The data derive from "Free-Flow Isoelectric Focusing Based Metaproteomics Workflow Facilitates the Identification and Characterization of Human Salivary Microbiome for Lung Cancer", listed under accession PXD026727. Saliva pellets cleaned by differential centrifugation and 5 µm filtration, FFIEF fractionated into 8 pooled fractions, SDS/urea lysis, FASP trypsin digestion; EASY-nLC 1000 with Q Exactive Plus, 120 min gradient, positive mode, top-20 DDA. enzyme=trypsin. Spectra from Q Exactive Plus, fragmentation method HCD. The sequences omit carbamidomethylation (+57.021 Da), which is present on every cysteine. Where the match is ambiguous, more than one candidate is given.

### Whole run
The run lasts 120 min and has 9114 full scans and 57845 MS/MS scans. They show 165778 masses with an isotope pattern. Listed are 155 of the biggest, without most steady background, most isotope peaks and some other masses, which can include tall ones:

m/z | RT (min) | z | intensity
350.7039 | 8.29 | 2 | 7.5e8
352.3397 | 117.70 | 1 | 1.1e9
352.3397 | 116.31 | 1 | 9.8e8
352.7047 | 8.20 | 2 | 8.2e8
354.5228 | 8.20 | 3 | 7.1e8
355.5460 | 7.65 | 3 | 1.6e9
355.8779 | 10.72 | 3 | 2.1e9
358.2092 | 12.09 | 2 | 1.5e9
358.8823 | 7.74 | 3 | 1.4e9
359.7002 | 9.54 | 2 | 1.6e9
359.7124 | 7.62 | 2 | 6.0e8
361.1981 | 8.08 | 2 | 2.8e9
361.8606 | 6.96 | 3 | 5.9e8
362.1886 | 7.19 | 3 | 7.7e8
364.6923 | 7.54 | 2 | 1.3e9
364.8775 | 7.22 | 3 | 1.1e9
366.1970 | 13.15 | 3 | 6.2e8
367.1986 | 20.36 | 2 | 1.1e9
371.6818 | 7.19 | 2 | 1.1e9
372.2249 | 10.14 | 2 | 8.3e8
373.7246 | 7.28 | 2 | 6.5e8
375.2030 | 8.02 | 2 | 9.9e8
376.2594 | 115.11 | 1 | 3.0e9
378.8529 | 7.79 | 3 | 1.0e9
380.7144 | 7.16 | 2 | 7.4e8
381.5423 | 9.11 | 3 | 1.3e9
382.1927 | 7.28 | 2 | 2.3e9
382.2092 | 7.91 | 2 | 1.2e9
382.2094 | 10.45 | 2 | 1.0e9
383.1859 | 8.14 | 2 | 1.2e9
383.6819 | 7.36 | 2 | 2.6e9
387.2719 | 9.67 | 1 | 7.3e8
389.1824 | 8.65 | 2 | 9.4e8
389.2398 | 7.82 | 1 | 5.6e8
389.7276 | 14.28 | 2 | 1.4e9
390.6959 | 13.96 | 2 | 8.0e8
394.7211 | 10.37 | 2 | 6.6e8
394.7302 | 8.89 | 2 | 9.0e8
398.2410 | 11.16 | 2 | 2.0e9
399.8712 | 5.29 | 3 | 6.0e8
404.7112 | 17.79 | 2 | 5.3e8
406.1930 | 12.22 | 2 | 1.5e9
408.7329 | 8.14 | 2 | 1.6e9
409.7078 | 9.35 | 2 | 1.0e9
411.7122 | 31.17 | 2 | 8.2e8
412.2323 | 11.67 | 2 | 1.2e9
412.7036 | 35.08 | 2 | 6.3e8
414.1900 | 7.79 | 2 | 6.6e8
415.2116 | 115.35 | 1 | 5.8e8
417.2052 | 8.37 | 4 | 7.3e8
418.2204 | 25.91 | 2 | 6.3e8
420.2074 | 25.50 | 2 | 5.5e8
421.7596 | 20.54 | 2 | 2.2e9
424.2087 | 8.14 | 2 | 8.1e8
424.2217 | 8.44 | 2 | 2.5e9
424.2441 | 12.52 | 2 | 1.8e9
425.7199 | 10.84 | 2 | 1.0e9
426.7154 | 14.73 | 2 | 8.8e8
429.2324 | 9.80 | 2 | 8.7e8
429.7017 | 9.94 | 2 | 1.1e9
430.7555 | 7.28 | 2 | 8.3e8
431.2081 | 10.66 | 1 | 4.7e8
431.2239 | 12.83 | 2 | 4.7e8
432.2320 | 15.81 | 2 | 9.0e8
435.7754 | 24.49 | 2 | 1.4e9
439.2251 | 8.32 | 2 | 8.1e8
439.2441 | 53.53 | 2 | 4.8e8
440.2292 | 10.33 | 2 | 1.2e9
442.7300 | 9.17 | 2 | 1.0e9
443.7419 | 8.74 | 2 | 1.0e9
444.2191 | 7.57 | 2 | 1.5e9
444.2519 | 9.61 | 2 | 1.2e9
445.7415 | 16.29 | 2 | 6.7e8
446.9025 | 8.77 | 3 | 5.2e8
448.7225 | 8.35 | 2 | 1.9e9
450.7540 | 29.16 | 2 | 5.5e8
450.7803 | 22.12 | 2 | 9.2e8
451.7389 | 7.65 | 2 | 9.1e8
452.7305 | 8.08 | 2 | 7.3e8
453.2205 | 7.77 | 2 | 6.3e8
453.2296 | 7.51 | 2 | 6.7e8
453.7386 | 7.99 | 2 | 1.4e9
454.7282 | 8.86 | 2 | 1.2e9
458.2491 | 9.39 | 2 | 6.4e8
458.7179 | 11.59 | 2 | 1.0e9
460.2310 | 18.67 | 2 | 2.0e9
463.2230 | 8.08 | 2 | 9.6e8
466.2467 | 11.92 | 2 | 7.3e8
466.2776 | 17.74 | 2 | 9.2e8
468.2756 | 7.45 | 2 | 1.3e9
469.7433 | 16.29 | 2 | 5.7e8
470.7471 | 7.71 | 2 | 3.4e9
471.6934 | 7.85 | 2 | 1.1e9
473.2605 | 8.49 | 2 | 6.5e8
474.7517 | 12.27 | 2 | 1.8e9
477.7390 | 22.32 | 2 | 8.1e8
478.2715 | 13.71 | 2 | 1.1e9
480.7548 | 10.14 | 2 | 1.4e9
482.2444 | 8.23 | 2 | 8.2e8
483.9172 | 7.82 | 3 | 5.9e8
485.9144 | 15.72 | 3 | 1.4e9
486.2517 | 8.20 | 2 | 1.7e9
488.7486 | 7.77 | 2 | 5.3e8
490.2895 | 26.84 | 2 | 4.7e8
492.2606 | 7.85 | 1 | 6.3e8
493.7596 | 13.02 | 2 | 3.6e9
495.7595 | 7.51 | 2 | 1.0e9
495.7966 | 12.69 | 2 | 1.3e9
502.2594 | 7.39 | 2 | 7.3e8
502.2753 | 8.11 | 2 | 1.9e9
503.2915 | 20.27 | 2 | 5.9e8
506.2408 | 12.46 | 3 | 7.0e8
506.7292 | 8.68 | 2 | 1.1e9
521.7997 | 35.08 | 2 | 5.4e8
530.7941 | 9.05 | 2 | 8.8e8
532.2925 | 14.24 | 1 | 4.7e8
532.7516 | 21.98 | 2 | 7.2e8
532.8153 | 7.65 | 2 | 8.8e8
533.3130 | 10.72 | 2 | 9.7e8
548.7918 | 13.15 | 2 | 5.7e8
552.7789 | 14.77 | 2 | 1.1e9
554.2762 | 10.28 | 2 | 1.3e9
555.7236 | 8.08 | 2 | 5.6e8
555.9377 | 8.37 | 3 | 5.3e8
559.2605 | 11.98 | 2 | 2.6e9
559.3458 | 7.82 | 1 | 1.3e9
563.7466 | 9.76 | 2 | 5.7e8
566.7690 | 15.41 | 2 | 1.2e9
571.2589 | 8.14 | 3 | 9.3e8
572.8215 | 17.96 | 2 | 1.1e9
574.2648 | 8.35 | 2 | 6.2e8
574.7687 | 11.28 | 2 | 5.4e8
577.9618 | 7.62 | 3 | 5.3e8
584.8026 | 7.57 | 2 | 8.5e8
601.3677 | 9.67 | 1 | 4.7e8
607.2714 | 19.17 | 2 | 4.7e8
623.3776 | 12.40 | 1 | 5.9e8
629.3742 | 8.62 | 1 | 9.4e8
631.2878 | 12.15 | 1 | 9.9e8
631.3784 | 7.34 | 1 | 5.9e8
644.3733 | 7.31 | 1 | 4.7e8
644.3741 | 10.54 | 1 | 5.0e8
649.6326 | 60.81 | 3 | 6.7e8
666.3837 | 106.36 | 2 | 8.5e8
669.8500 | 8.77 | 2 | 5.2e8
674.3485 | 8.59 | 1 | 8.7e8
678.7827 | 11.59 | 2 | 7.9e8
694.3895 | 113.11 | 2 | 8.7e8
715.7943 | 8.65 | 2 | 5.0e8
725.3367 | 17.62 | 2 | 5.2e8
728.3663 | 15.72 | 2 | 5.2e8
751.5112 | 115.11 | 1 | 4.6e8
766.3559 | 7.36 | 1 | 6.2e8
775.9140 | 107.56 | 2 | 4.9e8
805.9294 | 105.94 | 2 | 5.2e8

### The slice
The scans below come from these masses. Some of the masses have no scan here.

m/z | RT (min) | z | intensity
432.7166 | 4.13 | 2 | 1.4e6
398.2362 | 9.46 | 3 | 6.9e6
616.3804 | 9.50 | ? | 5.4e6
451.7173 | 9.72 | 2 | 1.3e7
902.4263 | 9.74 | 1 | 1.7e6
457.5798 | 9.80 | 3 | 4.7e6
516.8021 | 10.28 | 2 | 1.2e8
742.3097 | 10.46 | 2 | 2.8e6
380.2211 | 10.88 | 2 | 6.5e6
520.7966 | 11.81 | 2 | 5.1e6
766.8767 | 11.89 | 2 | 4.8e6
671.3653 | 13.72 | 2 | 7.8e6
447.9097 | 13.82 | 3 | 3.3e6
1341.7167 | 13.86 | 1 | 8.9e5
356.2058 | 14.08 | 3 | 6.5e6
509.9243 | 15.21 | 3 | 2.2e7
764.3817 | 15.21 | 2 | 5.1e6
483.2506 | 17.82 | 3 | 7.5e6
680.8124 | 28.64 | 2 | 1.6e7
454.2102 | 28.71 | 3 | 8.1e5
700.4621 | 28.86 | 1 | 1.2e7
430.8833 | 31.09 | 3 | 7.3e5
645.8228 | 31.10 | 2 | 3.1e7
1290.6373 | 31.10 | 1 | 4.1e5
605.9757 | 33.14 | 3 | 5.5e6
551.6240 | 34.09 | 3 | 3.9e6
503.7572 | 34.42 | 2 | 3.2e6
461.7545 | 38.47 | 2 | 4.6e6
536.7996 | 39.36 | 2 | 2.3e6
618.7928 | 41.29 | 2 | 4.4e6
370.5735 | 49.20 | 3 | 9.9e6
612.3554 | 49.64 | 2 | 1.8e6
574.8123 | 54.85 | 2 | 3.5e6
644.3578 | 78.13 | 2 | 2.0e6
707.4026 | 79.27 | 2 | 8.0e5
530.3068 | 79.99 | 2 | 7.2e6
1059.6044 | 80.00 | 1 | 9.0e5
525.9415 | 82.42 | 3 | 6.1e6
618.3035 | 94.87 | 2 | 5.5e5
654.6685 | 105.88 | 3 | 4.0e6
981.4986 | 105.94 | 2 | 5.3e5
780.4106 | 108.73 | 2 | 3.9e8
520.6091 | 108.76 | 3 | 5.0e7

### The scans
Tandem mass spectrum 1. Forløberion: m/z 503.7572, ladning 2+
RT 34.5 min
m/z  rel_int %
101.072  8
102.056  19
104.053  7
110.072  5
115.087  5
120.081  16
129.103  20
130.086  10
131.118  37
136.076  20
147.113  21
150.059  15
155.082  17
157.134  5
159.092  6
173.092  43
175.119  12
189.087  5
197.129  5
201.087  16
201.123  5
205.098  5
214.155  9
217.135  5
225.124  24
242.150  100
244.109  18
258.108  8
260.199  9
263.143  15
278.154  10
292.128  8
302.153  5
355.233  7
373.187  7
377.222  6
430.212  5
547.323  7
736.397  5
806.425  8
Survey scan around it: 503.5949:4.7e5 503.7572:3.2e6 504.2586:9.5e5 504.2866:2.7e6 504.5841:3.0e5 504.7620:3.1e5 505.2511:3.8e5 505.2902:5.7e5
Possible peptides:
- AEGAMGLVMK - firm
Annotated peaks:
m/z 147.113: y1 +K
m/z 278.154: y2 +M
m/z 377.222: y3 +V
m/z 547.323: y5 +GL
m/z 806.425: y8 +GAM
m/z 201.087: b2 +AE
m/z 258.108: b3 +G
m/z 129.103: y1-H2O
m/z 130.086: y1-NH3
m/z 173.092: a2
m/z 302.153: int MGL
m/z 373.187: int AMGL
m/z 102.056: E immonium
m/z 104.053: M immonium

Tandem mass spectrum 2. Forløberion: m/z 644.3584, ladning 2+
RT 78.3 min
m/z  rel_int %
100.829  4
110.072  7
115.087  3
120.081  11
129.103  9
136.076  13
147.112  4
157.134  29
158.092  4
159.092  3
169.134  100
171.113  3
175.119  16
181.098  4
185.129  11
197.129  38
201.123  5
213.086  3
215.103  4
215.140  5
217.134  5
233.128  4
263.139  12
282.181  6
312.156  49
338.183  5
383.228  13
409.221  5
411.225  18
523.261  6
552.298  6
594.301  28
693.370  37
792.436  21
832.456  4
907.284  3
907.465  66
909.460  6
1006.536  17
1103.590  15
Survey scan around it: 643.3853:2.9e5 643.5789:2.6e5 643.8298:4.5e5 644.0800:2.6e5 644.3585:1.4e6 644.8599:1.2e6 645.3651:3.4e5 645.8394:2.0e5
Possible peptides:
- ALPVDVVANAYR - firm
Annotated peaks:
m/z 175.119: y1 +R
m/z 338.183: y2 +Y
m/z 409.221: y3 +A
m/z 523.261: y4 +N
m/z 594.301: y5 +A
m/z 693.370: y6 +V
m/z 792.436: y7 +V
m/z 907.465: y8 +D
m/z 1006.536: y9 +V
m/z 1103.590: y10 +P
m/z 552.298: y10^2
m/z 185.129: b2 +AL
m/z 282.181: b3 +P
m/z 158.092: y1-NH3
m/z 157.134: a2
m/z 169.134: int PV-CO
m/z 171.113: int VA
m/z 197.129: int PV
m/z 215.103: int VD
m/z 312.156: int PVD
m/z 411.225: int PVDV
m/z 136.076: Y immonium

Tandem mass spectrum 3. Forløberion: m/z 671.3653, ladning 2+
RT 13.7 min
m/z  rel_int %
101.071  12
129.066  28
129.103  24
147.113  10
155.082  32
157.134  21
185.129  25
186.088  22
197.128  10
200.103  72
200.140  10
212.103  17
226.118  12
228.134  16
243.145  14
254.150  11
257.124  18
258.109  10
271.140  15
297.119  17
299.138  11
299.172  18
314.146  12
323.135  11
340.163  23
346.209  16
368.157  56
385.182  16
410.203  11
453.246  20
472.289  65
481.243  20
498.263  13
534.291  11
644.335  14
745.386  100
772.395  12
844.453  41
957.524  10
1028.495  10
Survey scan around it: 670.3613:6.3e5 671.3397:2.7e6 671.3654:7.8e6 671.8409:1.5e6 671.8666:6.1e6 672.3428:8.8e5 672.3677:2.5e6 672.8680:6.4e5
Possible peptides:
- AGAANIVPNSTGAAK - good
Annotated peaks:
m/z 147.113: y1 +K
m/z 346.209: y4 +GAA
m/z 534.291: y6 +ST
m/z 745.386: y8 +PN
m/z 844.453: y9 +V
m/z 129.066: b2 +AG
m/z 200.103: b3 +A
m/z 271.140: b4 +A
m/z 385.182: b5 +N
m/z 498.263: b6 +I
m/z 129.103: y1-H2O
m/z 200.140: y2-H2O
m/z 368.157: b5-NH3
m/z 481.243: b6-NH3
m/z 101.071: a2
m/z 243.145: a4
m/z 186.088: int AN
m/z 197.128: int VP
m/z 212.103: int PN
m/z 228.134: int NI
m/z 257.124: int AAN
m/z 299.138: int PNS
m/z 299.172: int ANI
m/z 314.146: int GAAN

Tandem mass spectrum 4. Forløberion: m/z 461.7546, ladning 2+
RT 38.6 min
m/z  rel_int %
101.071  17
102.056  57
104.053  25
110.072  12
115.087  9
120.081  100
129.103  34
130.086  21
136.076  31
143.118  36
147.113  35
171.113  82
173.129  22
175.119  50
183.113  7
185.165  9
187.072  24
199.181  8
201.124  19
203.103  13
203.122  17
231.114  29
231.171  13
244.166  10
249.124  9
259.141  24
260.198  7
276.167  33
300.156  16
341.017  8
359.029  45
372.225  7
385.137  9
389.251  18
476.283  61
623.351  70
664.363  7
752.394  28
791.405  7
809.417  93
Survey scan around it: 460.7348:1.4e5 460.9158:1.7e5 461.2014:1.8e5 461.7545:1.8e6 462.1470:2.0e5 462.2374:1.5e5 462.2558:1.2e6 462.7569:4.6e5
Possible peptides:
- LGEFSLTR - firm
Annotated peaks:
m/z 175.119: y1 +R
m/z 276.167: y2 +T
m/z 389.251: y3 +L
m/z 476.283: y4 +S
m/z 623.351: y5 +F
m/z 752.394: y6 +E
m/z 809.417: y7 +G
m/z 171.113: b2 +LG
m/z 300.156: b3 +E
m/z 259.141: y2-NH3
m/z 372.225: y3-NH3
m/z 791.405: y7-H2O
m/z 143.118: a2
m/z 173.129: int SL-CO
m/z 183.113: int SL-H2O
m/z 187.072: int GE
m/z 201.124: int SL
m/z 102.056: E immonium
m/z 120.081: F immonium

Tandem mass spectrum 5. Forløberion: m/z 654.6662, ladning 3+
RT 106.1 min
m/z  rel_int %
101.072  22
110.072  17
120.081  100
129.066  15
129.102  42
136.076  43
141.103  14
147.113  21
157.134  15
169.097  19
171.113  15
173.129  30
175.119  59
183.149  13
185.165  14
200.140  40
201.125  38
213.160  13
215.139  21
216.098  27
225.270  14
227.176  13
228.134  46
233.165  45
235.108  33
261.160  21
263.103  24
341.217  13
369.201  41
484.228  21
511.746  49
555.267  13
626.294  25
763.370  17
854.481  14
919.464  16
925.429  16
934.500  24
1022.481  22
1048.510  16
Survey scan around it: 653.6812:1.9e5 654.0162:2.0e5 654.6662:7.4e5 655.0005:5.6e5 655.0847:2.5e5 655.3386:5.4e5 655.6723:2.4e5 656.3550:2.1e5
Possible peptides:
- TGGLGDVLGGLPPAMAAN[Deamidated]GHR - good
Annotated peaks:
m/z 175.119: y1 +R
m/z 369.201: y3 +GH
m/z 484.228: y4 +N[Deamidated]
m/z 555.267: y5 +A
m/z 626.294: y6 +A
m/z 925.429: y9 +PAM
m/z 1022.481: y10 +P
m/z 511.746: y10^2
m/z 216.098: b3 +TGG
m/z 228.134: int GGL
m/z 341.217: int LGGL
m/z 110.072: H immonium

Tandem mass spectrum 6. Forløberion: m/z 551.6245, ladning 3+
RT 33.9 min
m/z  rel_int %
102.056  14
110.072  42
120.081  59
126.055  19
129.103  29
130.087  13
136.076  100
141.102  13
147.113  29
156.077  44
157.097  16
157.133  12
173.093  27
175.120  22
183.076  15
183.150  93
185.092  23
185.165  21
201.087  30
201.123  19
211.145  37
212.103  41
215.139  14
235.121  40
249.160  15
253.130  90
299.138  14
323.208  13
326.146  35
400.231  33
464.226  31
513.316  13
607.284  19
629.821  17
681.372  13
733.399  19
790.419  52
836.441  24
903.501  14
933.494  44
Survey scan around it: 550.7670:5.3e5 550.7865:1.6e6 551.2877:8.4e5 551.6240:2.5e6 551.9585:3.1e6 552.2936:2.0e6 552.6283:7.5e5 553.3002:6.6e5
Possible peptides:
- LPPSPNNPPKFPNPH - firm
Annotated peaks:
m/z 156.077: y1 +H
m/z 253.130: y2 +P
m/z 464.226: y4 +PN
m/z 836.441: y7 +PKF
m/z 933.494: y8 +P
m/z 629.821: y11^2 +PNN
m/z 211.145: b2 +LP
m/z 235.121: y2-H2O
m/z 183.150: a2
m/z 299.138: int SPN
m/z 323.208: int PPK
m/z 326.146: int PNN
m/z 607.284: int PPSPNN
m/z 681.372: int PPKFPN
m/z 110.072: H immonium
m/z 120.081: F immonium

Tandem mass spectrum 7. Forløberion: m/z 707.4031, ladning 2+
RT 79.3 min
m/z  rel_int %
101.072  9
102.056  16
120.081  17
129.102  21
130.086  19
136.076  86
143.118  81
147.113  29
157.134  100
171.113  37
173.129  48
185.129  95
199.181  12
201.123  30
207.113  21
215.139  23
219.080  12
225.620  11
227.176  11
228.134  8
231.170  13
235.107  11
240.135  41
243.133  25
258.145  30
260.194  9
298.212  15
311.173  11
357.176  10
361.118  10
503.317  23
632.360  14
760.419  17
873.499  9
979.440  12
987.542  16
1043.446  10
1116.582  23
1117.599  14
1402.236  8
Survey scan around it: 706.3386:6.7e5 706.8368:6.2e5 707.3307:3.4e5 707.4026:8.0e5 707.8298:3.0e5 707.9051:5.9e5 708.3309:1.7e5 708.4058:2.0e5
Possible peptides:
- ALLENLQEGSVIK - firm
Annotated peaks:
m/z 147.113: y1 +K
m/z 260.194: y2 +I
m/z 503.317: y5 +GSV
m/z 632.360: y6 +E
m/z 760.419: y7 +Q
m/z 873.499: y8 +L
m/z 987.542: y9 +N
m/z 1116.582: y10 +E
m/z 185.129: b2 +AL
m/z 298.212: b3 +L
m/z 129.102: y1-H2O
m/z 130.086: y1-NH3
m/z 157.134: a2
m/z 357.176: int LEN
m/z 101.072: Q immonium
m/z 102.056: E immonium
m/z 1117.599: y10 isotope

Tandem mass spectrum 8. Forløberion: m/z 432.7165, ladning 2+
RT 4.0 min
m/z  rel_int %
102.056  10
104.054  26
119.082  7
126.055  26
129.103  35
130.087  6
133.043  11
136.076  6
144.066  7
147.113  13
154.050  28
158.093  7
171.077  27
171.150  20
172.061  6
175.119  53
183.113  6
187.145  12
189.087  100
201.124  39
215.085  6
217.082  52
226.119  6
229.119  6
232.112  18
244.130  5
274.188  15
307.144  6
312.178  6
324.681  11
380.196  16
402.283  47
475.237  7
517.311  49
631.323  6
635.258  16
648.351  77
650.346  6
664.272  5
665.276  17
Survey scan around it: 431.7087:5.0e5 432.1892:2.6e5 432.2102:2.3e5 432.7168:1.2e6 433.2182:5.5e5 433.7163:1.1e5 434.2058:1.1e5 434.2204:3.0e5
Possible peptides:
- SEMDKVR - firm
Annotated peaks:
m/z 175.119: y1 +R
m/z 274.188: y2 +V
m/z 402.283: y3 +K
m/z 517.311: y4 +D
m/z 648.351: y5 +M
m/z 324.681: y5^2
m/z 217.082: b2 +SE
m/z 158.093: y1-NH3
m/z 631.323: y5-NH3
m/z 380.196: y6-H2O^2
m/z 189.087: a2
m/z 244.130: int DK
m/z 102.056: E immonium
m/z 104.054: M immonium

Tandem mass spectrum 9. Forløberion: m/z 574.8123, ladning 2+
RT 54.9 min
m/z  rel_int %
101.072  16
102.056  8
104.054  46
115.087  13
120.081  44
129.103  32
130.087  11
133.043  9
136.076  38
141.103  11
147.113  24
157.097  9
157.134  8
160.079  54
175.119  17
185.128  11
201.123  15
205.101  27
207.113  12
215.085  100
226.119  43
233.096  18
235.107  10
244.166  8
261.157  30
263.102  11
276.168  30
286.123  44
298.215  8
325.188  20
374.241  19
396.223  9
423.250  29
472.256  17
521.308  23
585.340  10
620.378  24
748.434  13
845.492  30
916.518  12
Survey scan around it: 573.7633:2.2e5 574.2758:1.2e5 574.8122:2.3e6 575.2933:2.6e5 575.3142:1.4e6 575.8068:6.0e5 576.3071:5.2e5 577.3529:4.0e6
Possible peptides:
- MTAPQVFIGGK - firm
Annotated peaks:
m/z 147.113: y1 +K
m/z 261.157: y3 +GG
m/z 374.241: y4 +I
m/z 521.308: y5 +F
m/z 620.378: y6 +V
m/z 748.434: y7 +Q
m/z 845.492: y8 +P
m/z 423.250: y8^2
m/z 916.518: y9 +A
m/z 233.096: b2 +MT
m/z 129.103: y1-H2O
m/z 130.087: y1-NH3
m/z 215.085: b2-H2O
m/z 286.123: b3-H2O
m/z 205.101: a2
m/z 226.119: int PQ
m/z 325.188: int PQV
m/z 396.223: int APQV
m/z 472.256: int PQVF
m/z 585.340: int PQVFI
m/z 101.072: Q immonium
m/z 104.054: M immonium
m/z 120.081: F immonium

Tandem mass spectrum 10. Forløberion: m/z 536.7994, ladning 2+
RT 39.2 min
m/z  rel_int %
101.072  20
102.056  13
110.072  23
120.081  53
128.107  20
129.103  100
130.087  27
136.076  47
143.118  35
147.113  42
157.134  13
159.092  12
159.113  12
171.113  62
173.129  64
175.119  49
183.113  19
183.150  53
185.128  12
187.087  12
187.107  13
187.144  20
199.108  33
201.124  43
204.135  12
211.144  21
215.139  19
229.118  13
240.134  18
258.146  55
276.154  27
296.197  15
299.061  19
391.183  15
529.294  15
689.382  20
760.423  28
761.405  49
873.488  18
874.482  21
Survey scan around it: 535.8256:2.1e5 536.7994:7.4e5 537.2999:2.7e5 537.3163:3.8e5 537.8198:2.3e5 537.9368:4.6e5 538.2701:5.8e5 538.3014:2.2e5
Possible peptides:
- TPIGLSIDEK - firm
Annotated peaks:
m/z 147.113: y1 +K
m/z 276.154: y2 +E
m/z 391.183: y3 +D
m/z 761.405: y7
m/z 874.482: y8 +I
m/z 199.108: b2 +TP
m/z 129.103: y1-H2O
m/z 130.087: y1-NH3
m/z 258.146: y2-H2O
m/z 171.113: a2
m/z 102.056: E immonium

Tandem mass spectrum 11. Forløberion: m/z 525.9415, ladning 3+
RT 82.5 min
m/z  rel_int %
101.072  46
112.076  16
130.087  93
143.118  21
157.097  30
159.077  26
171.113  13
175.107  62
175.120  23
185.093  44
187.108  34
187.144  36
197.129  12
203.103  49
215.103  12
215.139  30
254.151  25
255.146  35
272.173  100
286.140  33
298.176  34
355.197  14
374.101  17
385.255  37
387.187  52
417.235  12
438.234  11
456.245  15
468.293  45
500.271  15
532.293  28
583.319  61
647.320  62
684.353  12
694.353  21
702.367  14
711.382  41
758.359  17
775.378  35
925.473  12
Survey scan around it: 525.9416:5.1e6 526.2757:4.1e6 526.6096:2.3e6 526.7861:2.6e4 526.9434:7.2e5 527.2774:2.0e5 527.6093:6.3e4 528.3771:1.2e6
Possible peptides:
- TTLTGLDVQDM[Oxidation]LPR - firm
Annotated peaks:
m/z 175.120: y1 +R
m/z 272.173: y2 +P
m/z 385.255: y3 +L
m/z 532.293: y4 +M[Oxidation]
m/z 647.320: y5 +D
m/z 775.378: y6 +Q
m/z 203.103: b2 +TT
m/z 417.235: b4 +LT
m/z 702.367: b7 +GLD
m/z 255.146: y2-NH3
m/z 468.293: y4-CH4SO
m/z 583.319: y5-CH4SO
m/z 711.382: y6-CH4SO
m/z 758.359: y6-NH3
m/z 925.473: y8-CH4SO
m/z 185.093: b2-H2O
m/z 298.176: b3-H2O
m/z 456.245: b5-H2O
m/z 684.353: b7-H2O
m/z 175.107: a2
m/z 143.118: int GL-CO
m/z 159.077: int TG
m/z 171.113: int GL
m/z 187.108: int DV-CO
m/z 187.144: int TL-CO
m/z 197.129: int TL-H2O
m/z 215.103: int DV
m/z 215.139: int TL
m/z 286.140: int GLD
m/z 387.187: int TGLD
m/z 101.072: Q immonium

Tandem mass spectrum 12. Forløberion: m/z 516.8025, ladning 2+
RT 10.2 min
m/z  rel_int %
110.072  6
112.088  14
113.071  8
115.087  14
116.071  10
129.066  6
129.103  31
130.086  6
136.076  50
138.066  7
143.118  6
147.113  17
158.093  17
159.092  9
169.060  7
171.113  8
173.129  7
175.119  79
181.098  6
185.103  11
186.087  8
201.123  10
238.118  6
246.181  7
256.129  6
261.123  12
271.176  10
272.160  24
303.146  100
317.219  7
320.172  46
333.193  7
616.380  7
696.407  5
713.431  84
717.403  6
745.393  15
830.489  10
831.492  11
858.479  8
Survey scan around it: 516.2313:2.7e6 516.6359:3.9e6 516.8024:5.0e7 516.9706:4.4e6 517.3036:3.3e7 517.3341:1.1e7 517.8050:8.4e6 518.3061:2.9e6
Possible peptides:
- YRPGTVALR - good
Annotated peaks:
m/z 175.119: y1 +R
m/z 616.380: y6
m/z 713.431: y7 +P
m/z 320.172: b2 +YR
m/z 745.393: b7
m/z 858.479: b8 +L
m/z 158.093: y1-NH3
m/z 271.176: y2-NH3
m/z 696.407: y7-NH3
m/z 303.146: b2-NH3
m/z 717.403: a7
m/z 830.489: a8
m/z 143.118: int VA-CO
m/z 171.113: int VA
m/z 173.129: int TV-CO
m/z 201.123: int TV
m/z 238.118: int PGT-H2O
m/z 256.129: int PGT
m/z 272.160: int TVA
m/z 112.088: R-NH3 immonium
m/z 136.076: Y immonium
m/z 831.492: a8 isotope

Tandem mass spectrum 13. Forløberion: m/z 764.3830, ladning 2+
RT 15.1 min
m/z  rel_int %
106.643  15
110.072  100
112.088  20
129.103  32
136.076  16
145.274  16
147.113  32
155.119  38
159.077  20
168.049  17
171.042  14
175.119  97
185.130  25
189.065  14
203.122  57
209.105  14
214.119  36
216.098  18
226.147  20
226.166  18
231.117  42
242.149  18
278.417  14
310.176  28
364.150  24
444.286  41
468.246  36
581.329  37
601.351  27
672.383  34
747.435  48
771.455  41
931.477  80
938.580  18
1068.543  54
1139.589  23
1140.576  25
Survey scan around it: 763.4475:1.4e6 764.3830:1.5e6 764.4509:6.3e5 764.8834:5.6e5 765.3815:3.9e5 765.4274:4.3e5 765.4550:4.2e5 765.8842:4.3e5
Possible peptides:
- VMSAAHCVANVNVR - firm
Annotated peaks:
m/z 175.119: y1 +R
m/z 601.351: y5
m/z 672.383: y6 +A
m/z 771.455: y7 +V
m/z 931.477: y8 +C
m/z 1068.543: y9 +H
m/z 1139.589: y10 +A
m/z 231.117: b2 +VM
m/z 203.122: a2
m/z 159.077: int SA
m/z 209.105: int AH
m/z 214.119: int NV
m/z 110.072: H immonium
m/z 112.088: R-NH3 immonium
m/z 1140.576: y10 isotope

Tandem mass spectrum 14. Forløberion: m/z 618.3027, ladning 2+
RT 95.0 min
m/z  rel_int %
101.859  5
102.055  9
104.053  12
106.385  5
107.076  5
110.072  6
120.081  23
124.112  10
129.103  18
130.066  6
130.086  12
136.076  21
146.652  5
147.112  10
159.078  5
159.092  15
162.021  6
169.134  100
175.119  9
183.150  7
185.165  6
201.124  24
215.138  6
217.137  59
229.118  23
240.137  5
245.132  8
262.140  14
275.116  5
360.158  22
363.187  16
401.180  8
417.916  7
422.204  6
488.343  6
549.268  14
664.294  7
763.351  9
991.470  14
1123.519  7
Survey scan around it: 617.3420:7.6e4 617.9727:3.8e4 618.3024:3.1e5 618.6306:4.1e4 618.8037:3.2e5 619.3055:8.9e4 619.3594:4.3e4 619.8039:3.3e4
Possible peptides:
- LMDIVDWTDK - firm
Annotated peaks:
m/z 147.112: y1 +K
m/z 262.140: y2 +D
m/z 363.187: y3 +T
m/z 549.268: y4 +W
m/z 664.294: y5 +D
m/z 763.351: y6 +V
m/z 991.470: y8 +DI
m/z 245.132: b2 +LM
m/z 360.158: b3 +D
m/z 129.103: y1-H2O
m/z 130.086: y1-NH3
m/z 217.137: a2
m/z 401.180: int VDW
m/z 104.053: M immonium
m/z 159.092: W immonium

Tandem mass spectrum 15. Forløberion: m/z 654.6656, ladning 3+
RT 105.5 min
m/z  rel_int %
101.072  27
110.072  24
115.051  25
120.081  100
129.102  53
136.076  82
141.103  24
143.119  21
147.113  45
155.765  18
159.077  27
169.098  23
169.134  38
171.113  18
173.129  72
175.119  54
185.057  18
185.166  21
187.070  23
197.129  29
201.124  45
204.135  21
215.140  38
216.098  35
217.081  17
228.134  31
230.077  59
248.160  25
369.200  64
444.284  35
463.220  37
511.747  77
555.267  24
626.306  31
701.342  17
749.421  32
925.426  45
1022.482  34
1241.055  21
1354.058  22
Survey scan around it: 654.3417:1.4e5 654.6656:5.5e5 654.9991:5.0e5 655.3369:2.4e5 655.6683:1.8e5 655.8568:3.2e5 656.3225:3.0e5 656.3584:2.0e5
The same precursor as scan 5. Recurring here: that scan's b3, y1, y3, y5, y6, y9, y10 and y10^2.
Possible peptides:
- TGGLGDVLGGLPPAMAAN[Deamidated]GHR - good
Annotated peaks:
m/z 175.119: y1 +R
m/z 369.200: y3 +GH
m/z 555.267: y5 +AN[Deamidated]
m/z 626.306: y6 +A
m/z 925.426: y9 +PAM
m/z 463.220: y9^2
m/z 1022.482: y10 +P
m/z 511.747: y10^2
m/z 159.077: b2 +TG
m/z 216.098: b3 +G
m/z 228.134: int GGL
m/z 110.072: H immonium

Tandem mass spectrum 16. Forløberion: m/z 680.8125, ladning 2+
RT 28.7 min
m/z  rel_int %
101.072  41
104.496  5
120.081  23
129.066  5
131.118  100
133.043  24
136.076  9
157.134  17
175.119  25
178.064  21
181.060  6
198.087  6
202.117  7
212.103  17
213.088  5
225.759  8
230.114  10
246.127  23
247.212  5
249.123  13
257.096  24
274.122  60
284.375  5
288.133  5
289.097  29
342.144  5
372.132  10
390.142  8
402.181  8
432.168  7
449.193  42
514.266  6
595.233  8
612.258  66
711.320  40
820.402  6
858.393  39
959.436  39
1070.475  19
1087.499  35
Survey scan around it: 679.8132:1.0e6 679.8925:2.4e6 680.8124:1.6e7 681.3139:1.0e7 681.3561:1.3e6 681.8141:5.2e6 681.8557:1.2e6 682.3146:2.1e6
Possible peptides:
- LCQTFVYGGCR - firm
Annotated peaks:
m/z 175.119: y1 +R
m/z 449.193: y4 +GGC
m/z 612.258: y5 +Y
m/z 711.320: y6 +V
m/z 858.393: y7 +F
m/z 959.436: y8 +T
m/z 1087.499: y9 +Q
m/z 274.122: b2 +LC
m/z 402.181: b3 +Q
m/z 432.168: y4-NH3
m/z 595.233: y5-NH3
m/z 1070.475: y9-NH3
m/z 246.127: a2
m/z 202.117: int QT-CO
m/z 212.103: int QT-H2O
m/z 230.114: int QT
m/z 249.123: int TF
m/z 289.097: int CQ
m/z 372.132: int CQT-H2O
m/z 390.142: int CQT
m/z 101.072: Q immonium
m/z 120.081: F immonium
m/z 133.043: C(cam) immonium
m/z 136.076: Y immonium

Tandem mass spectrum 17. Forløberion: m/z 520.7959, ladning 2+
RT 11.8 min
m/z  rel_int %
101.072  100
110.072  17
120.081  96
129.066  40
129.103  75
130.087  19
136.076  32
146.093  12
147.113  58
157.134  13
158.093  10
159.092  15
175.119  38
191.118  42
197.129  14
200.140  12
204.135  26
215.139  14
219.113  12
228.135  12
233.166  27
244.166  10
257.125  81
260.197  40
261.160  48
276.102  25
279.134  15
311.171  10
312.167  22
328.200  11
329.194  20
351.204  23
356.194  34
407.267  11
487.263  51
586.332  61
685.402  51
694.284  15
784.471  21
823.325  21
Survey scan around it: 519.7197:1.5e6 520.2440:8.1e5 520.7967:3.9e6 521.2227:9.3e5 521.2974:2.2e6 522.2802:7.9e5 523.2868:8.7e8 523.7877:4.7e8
Possible peptides:
- GAQVVVGTPGR - firm
Annotated peaks:
m/z 175.119: y1 +R
m/z 329.194: y3 +PG
m/z 487.263: y5 +GT
m/z 586.332: y6 +V
m/z 685.402: y7 +V
m/z 784.471: y8 +V
m/z 129.066: b2 +GA
m/z 257.125: b3 +Q
m/z 356.194: b4 +V
m/z 158.093: y1-NH3
m/z 312.167: y3-NH3
m/z 101.072: a2
m/z 328.200: a4
m/z 200.140: int QV-CO
m/z 228.135: int QV

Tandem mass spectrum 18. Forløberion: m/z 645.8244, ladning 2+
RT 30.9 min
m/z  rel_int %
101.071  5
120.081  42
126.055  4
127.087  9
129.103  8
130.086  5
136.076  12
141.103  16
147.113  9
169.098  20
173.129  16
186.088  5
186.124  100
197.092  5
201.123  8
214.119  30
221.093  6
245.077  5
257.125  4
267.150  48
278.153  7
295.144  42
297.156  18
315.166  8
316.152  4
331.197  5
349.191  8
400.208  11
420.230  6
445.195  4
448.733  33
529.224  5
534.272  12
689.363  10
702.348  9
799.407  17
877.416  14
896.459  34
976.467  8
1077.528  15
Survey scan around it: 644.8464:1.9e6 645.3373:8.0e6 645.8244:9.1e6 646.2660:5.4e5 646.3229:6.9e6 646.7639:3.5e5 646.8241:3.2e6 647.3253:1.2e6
Possible peptides:
- NVTVDEVNAAMK - firm
Annotated peaks:
m/z 147.113: y1 +K
m/z 278.153: y2 +M
m/z 349.191: y3 +A
m/z 420.230: y4 +A
m/z 534.272: y5 +N
m/z 877.416: y8 +DEV
m/z 1077.528: y10 +TV
m/z 214.119: b2 +NV
m/z 315.166: b3 +T
m/z 129.103: y1-H2O
m/z 130.086: y1-NH3
m/z 197.092: b2-NH3
m/z 297.156: b3-H2O
m/z 186.124: a2
m/z 257.125: int NAA
m/z 316.152: int TVD
m/z 445.195: int TVDE

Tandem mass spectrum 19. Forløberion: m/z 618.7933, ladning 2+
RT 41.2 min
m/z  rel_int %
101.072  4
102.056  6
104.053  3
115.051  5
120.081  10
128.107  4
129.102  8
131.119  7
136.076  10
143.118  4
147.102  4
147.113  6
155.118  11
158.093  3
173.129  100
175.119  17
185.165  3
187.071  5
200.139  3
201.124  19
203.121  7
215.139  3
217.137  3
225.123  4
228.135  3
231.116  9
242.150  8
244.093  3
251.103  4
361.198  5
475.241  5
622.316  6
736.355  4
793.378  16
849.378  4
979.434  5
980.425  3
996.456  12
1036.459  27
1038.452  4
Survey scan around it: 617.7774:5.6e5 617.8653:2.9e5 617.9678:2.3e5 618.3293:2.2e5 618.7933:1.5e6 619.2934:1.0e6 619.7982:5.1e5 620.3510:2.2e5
Possible peptides:
- SLGGEGNFNWR - firm
Annotated peaks:
m/z 175.119: y1 +R
m/z 361.198: y2 +W
m/z 475.241: y3 +N
m/z 622.316: y4 +F
m/z 736.355: y5 +N
m/z 793.378: y6 +G
m/z 979.434: y8 +GE
m/z 1036.459: y9 +G
m/z 201.124: b2 +SL
m/z 158.093: y1-NH3
m/z 173.129: a2
m/z 115.051: int GG
m/z 187.071: int GE
m/z 228.135: int LGG
m/z 244.093: int GGE
m/z 102.056: E immonium
m/z 120.081: F immonium
m/z 980.425: y8 isotope

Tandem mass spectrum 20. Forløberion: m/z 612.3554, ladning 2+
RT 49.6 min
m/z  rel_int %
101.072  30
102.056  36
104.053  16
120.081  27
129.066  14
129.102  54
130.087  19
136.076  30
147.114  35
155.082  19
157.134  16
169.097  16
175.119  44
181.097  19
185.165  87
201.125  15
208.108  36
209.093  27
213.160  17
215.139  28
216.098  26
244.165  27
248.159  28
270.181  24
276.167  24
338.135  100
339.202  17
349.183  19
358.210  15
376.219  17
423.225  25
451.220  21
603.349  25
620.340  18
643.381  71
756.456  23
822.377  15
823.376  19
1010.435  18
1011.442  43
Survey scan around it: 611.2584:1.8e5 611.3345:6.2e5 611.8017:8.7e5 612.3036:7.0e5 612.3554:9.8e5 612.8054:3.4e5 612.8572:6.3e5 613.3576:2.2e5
Possible peptides:
- QPELIGPLQTK - firm
Annotated peaks:
m/z 147.114: y1 +K
m/z 248.159: y2 +T
m/z 376.219: y3 +Q
m/z 643.381: y6 +GPL
m/z 756.456: y7 +I
m/z 129.102: y1-H2O
m/z 130.087: y1-NH3
m/z 358.210: y3-H2O
m/z 208.108: b2-H2O
m/z 209.093: b2-NH3
m/z 338.135: b3-NH3
m/z 451.220: b4-NH3
m/z 620.340: b6-H2O
m/z 101.072: a1
m/z 603.349: p-H2O^2
m/z 155.082: int GP
m/z 339.202: int PLQ
m/z 102.056: E immonium

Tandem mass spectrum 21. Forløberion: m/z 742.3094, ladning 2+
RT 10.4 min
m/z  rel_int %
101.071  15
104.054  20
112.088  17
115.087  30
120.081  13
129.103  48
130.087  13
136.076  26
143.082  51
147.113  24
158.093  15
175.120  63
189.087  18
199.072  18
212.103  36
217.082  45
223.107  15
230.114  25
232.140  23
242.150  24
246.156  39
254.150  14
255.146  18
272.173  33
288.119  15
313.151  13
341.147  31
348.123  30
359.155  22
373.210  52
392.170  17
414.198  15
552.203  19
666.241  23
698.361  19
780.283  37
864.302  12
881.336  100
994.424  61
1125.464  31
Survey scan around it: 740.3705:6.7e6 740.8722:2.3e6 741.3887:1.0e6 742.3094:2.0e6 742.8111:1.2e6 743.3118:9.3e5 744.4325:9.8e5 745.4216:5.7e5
Possible peptides:
- AASEMLTNNCCGR - firm
Annotated peaks:
m/z 175.120: y1 +R
m/z 232.140: y2 +G
m/z 392.170: y3 +C
m/z 552.203: y4 +C
m/z 666.241: y5 +N
m/z 780.283: y6 +N
m/z 881.336: y7 +T
m/z 994.424: y8 +L
m/z 1125.464: y9 +M
m/z 143.082: b2 +AA
m/z 230.114: b3 +S
m/z 359.155: b4 +E
m/z 158.093: y1-NH3
m/z 864.302: y7-NH3
m/z 212.103: b3-H2O
m/z 341.147: b4-H2O
m/z 115.087: a2
m/z 189.087: int SE-CO
m/z 199.072: int SE-H2O
m/z 217.082: int SE
m/z 288.119: int ASE
m/z 348.123: int SEM
m/z 104.054: M immonium
m/z 112.088: R-NH3 immonium

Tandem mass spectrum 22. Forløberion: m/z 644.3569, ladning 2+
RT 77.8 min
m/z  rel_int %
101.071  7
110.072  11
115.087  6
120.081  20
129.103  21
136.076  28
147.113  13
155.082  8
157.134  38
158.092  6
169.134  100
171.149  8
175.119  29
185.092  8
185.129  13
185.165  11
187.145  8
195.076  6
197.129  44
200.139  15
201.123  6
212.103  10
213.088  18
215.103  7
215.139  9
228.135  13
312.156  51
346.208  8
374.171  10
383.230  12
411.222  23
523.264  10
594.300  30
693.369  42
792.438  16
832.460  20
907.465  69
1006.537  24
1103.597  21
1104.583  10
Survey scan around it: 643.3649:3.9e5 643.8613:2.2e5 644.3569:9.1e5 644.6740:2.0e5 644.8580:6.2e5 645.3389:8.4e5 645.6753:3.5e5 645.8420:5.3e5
The same precursor as scan 2. Recurring here: that scan's y1, y4, y5, y6, y7, y8, y9 and y10.
Possible peptides:
- ALPVDVVANAYR - firm
Annotated peaks:
m/z 175.119: y1 +R
m/z 523.264: y4 +NAY
m/z 594.300: y5 +A
m/z 693.369: y6 +V
m/z 792.438: y7 +V
m/z 907.465: y8 +D
m/z 1006.537: y9 +V
m/z 1103.597: y10 +P
m/z 185.129: b2 +AL
m/z 158.092: y1-NH3
m/z 157.134: a2
m/z 169.134: int PV-CO
m/z 197.129: int PV
m/z 215.103: int VD
m/z 312.156: int PVD
m/z 411.222: int PVDV
m/z 136.076: Y immonium
m/z 1104.583: y10 isotope

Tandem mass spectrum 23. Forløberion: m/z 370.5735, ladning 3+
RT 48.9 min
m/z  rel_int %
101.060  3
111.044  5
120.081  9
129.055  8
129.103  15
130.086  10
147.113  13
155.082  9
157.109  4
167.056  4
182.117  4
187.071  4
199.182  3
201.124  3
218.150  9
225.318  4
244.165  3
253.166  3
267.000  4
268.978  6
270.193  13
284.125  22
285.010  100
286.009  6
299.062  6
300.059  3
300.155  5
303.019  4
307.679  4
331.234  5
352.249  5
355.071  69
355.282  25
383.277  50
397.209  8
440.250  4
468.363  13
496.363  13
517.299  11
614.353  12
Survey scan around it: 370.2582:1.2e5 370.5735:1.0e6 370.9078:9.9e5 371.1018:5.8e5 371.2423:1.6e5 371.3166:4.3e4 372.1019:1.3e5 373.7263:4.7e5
Possible peptides:
- RLLLRPWR - tentative
Annotated peaks:
m/z 614.353: y4
m/z 307.679: y4^2
m/z 270.193: b2 +RL
m/z 383.277: b3 +L
m/z 496.363: b4 +L
m/z 157.109: y1-H2O
m/z 253.166: b2-NH3
m/z 355.282: a3
m/z 468.363: a4

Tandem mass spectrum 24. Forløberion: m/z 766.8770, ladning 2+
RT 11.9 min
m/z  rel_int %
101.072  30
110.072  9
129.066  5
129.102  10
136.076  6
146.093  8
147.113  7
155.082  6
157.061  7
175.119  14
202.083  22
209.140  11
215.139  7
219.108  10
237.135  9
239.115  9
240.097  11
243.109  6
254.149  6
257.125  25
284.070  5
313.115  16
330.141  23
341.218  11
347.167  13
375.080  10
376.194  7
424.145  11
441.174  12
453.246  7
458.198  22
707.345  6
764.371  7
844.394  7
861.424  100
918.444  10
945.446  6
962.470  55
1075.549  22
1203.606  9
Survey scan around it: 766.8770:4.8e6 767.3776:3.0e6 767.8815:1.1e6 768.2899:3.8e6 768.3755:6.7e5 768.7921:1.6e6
Possible peptides:
- SNQQITPGPAYSNR - firm
Annotated peaks:
m/z 175.119: y1 +R
m/z 376.194: y3 +SN
m/z 707.345: y6 +PAY
m/z 764.371: y7 +G
m/z 861.424: y8 +P
m/z 962.470: y9 +T
m/z 1075.549: y10 +I
m/z 1203.606: y11 +Q
m/z 202.083: b2 +SN
m/z 330.141: b3 +Q
m/z 458.198: b4 +Q
m/z 844.394: y8-NH3
m/z 945.446: y9-NH3
m/z 313.115: b3-NH3
m/z 441.174: b4-NH3
m/z 155.082: int PG
m/z 215.139: int IT
m/z 243.109: int NQ
m/z 257.125: int QQ
m/z 101.072: Q immonium
m/z 136.076: Y immonium

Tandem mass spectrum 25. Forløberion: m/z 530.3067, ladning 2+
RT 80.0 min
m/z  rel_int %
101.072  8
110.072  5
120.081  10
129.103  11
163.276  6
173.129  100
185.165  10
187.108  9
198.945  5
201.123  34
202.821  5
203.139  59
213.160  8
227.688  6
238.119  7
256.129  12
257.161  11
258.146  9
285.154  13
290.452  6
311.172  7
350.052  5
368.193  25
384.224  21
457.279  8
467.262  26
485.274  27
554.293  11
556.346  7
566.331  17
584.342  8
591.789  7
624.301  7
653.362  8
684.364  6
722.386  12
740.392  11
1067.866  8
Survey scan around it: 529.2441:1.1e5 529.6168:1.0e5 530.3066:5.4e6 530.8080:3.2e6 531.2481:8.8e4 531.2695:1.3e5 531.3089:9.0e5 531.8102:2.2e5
Possible peptides:
- TVGAGVVSSVIA - good
Annotated peaks:
m/z 203.139: y2 +IA
m/z 201.123: b2 +TV
m/z 258.146: b3 +G
m/z 485.274: b6 +AGV
m/z 584.342: b7 +V
m/z 311.172: b4-H2O
m/z 368.193: b5-H2O
m/z 467.262: b6-H2O
m/z 566.331: b7-H2O
m/z 653.362: b8-H2O
m/z 740.392: b9-H2O
m/z 173.129: a2
m/z 457.279: a6
m/z 556.346: a7
m/z 185.165: int VI-CO
m/z 187.108: int VS
m/z 213.160: int VI
m/z 285.154: int VGAG

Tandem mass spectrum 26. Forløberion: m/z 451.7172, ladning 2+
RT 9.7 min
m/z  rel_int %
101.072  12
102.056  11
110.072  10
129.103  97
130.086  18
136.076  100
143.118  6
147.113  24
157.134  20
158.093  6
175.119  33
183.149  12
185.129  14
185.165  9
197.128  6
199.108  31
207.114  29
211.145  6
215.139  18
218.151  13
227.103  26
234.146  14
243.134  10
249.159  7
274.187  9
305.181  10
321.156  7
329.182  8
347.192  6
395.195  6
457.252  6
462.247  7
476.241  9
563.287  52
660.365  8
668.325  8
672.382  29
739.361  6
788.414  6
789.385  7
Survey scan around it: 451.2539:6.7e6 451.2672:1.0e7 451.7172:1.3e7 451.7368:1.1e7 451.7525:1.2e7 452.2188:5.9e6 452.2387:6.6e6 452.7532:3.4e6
Possible peptides:
- YATFDASK - firm
Annotated peaks:
m/z 147.113: y1 +K
m/z 234.146: y2 +S
m/z 305.181: y3 +A
m/z 668.325: y6 +TFD
m/z 739.361: y7 +A
m/z 129.103: y1-H2O
m/z 130.086: y1-NH3
m/z 207.114: a2
m/z 136.076: Y immonium

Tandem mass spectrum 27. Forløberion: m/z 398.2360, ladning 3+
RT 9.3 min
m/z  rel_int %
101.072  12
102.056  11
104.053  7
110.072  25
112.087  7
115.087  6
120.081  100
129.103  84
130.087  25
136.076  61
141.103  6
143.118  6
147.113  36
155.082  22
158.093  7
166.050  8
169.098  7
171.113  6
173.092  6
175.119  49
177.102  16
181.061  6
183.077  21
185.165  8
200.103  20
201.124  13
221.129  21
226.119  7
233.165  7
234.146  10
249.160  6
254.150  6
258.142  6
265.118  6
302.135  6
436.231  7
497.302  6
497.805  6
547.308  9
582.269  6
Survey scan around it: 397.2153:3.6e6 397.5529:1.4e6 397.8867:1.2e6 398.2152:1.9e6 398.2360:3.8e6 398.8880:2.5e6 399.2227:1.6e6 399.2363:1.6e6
Possible peptides: no confident match

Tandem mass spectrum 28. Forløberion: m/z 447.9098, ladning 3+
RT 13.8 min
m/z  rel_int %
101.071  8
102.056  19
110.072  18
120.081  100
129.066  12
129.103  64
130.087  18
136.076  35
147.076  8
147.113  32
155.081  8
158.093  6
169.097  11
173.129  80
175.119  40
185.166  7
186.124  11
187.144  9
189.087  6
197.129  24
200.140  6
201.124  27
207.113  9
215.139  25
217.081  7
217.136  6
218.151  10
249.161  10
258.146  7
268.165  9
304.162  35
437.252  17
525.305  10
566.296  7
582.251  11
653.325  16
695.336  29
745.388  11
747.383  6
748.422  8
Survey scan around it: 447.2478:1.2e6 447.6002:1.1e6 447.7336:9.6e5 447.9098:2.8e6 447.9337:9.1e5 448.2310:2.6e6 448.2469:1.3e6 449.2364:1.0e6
The same neutral mass as scan 3, in a different charge state and at about the same time. The peaks in common include scan 3's b2, y1 and y8.
Possible peptides:
- AGAANIVPNSTGAAK - good
Annotated peaks:
m/z 147.113: y1 +K
m/z 218.151: y2 +A
m/z 745.388: y8
m/z 129.066: b2 +AG
m/z 129.103: y1-H2O
m/z 130.087: y1-NH3
m/z 200.140: y2-H2O
m/z 201.124: y2-NH3
m/z 101.071: a2

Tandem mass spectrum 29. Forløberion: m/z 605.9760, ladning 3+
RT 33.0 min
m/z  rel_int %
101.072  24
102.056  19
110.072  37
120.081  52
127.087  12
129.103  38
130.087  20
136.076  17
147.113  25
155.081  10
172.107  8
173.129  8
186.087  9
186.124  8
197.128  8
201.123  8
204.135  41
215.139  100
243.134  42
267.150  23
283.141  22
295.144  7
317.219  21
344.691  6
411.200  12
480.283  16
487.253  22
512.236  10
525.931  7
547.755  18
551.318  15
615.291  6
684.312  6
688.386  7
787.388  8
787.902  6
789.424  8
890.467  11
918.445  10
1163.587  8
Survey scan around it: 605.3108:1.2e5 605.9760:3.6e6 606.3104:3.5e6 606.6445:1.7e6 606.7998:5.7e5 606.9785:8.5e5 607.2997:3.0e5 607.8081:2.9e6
Possible peptides:
- LEPGQQCLTTHAYLGK - tentative
- LEPGQQCLTTHAYIGK - tentative
Annotated peaks, assuming the first:
m/z 147.113: y1 +K
m/z 204.135: y2 +G
m/z 317.219: y3 +L
m/z 480.283: y4 +Y
m/z 551.318: y5 +A
m/z 688.386: y6 +H
m/z 344.691: y6^2
m/z 789.424: y7 +T
m/z 890.467: y8 +T
m/z 1163.587: y10 +CL
m/z 787.388: y14^2
m/z 243.134: b2 +LE
m/z 129.103: y1-H2O
m/z 130.087: y1-NH3
m/z 186.124: y2-H2O
m/z 215.139: a2
m/z 127.087: int PG-CO
m/z 155.081: int PG
m/z 186.087: int GQ
m/z 283.141: int PGQ
m/z 411.200: int PGQQ
m/z 684.312: int PGQQCL
m/z 101.072: Q immonium
m/z 102.056: E immonium
m/z 110.072: H immonium
m/z 136.076: Y immonium
m/z 787.902: y14^2 isotope

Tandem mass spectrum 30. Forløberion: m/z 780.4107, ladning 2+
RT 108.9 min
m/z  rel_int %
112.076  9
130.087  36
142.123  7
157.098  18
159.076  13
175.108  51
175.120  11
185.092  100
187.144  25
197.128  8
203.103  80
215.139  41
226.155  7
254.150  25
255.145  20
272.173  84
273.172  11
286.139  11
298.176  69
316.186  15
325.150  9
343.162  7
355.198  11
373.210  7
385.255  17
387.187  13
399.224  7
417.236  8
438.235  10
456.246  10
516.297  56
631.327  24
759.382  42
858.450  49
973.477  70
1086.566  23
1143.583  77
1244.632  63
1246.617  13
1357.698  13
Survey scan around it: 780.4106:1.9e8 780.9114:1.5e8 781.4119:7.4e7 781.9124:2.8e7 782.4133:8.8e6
Against scan 11, this peptide measures about 16.00 Da lighter. Recurring here: scan 11's b2, b4, y1, y2 and y3. Moved by the same mass: scan 11's y4 to 516.297, y5 to 631.327, y6 to 759.382.
Possible peptides:
- TTLTGLDVQDMLPR - firm
Annotated peaks:
m/z 175.120: y1 +R
m/z 272.173: y2 +P
m/z 385.255: y3 +L
m/z 516.297: y4 +M
m/z 631.327: y5 +D
m/z 759.382: y6 +Q
m/z 858.450: y7 +V
m/z 973.477: y8 +D
m/z 1086.566: y9 +L
m/z 1143.583: y10 +G
m/z 1244.632: y11 +T
m/z 1357.698: y12 +L
m/z 203.103: b2 +TT
m/z 316.186: b3 +L
m/z 417.236: b4 +T
m/z 255.145: y2-NH3
m/z 185.092: b2-H2O
m/z 298.176: b3-H2O
m/z 399.224: b4-H2O
m/z 456.246: b5-H2O
m/z 175.108: a2
m/z 159.076: int TG
m/z 187.144: int TL-CO
m/z 197.128: int TL-H2O
m/z 215.139: int TL
m/z 286.139: int GLD
m/z 343.162: int DVQ
m/z 373.210: int TLTG
m/z 387.187: int TGLD
m/z 273.172: y2 isotope

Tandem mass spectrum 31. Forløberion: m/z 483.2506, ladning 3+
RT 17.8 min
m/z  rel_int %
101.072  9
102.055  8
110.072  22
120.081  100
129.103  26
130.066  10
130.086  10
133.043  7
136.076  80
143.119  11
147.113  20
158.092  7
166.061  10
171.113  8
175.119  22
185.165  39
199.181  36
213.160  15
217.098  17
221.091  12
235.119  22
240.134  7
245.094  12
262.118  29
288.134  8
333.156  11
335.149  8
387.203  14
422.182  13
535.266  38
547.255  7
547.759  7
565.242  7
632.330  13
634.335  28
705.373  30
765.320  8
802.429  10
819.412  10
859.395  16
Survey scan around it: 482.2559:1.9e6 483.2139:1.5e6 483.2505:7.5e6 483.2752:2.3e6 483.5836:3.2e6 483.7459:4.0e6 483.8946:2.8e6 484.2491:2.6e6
Possible peptides:
- LIGAPHYYEQTR - good
Annotated peaks:
m/z 175.119: y1 +R
m/z 859.395: y6
m/z 547.255: y8^2 +PH
m/z 158.092: y1-NH3
m/z 387.203: y3-NH3
m/z 199.181: a2
m/z 101.072: Q immonium
m/z 102.055: E immonium
m/z 110.072: H immonium
m/z 136.076: Y immonium
m/z 547.759: y8^2 isotope

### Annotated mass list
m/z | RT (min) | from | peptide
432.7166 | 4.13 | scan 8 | SEMDKVR
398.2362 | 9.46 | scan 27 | unknown
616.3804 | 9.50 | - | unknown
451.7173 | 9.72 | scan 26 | YATFDASK
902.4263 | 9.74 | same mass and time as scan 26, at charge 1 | YATFDASK
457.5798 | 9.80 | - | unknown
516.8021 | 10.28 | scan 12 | YRPGTVALR
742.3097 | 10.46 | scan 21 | AASEMLTNNCCGR
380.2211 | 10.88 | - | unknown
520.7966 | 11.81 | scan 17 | GAQVVVGTPGR
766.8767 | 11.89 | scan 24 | SNQQITPGPAYSNR
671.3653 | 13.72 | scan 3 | AGAANIVPNSTGAAK
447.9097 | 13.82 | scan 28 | AGAANIVPNSTGAAK
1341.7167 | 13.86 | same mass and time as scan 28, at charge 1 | AGAANIVPNSTGAAK
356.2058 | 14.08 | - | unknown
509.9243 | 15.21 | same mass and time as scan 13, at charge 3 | VMSAAHCVANVNVR
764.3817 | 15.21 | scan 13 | VMSAAHCVANVNVR
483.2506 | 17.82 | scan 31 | LIGAPHYYEQTR
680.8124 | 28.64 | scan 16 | LCQTFVYGGCR
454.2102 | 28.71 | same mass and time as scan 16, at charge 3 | LCQTFVYGGCR
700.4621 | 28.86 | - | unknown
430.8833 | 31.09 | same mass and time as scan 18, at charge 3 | NVTVDEVNAAMK
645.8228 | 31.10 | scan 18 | NVTVDEVNAAMK
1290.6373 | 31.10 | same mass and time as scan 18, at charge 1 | NVTVDEVNAAMK
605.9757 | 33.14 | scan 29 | LEPGQQCLTTHAYLGK (I or L uncertain)
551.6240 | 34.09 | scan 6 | LPPSPNNPPKFPNPH
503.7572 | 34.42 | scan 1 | AEGAMGLVMK
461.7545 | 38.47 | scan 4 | LGEFSLTR
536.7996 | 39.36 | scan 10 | TPIGLSIDEK
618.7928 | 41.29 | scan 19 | SLGGEGNFNWR
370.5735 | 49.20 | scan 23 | RLLLRPWR (only a guess)
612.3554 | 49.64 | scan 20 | QPELIGPLQTK
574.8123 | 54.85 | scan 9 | MTAPQVFIGGK
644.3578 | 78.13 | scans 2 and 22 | ALPVDVVANAYR
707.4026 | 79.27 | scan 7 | ALLENLQEGSVIK
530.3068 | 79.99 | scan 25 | TVGAGVVSSVIA
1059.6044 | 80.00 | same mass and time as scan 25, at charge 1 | TVGAGVVSSVIA
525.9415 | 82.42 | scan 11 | TTLTGLDVQDM[Oxidation]LPR
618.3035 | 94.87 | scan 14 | LMDIVDWTDK
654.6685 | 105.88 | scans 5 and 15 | TGGLGDVLGGLPPAMAAN[Deamidated]GHR
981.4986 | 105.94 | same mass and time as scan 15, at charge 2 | TGGLGDVLGGLPPAMAAN[Deamidated]GHR
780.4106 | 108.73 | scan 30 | TTLTGLDVQDMLPR
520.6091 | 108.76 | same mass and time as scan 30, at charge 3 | TTLTGLDVQDMLPR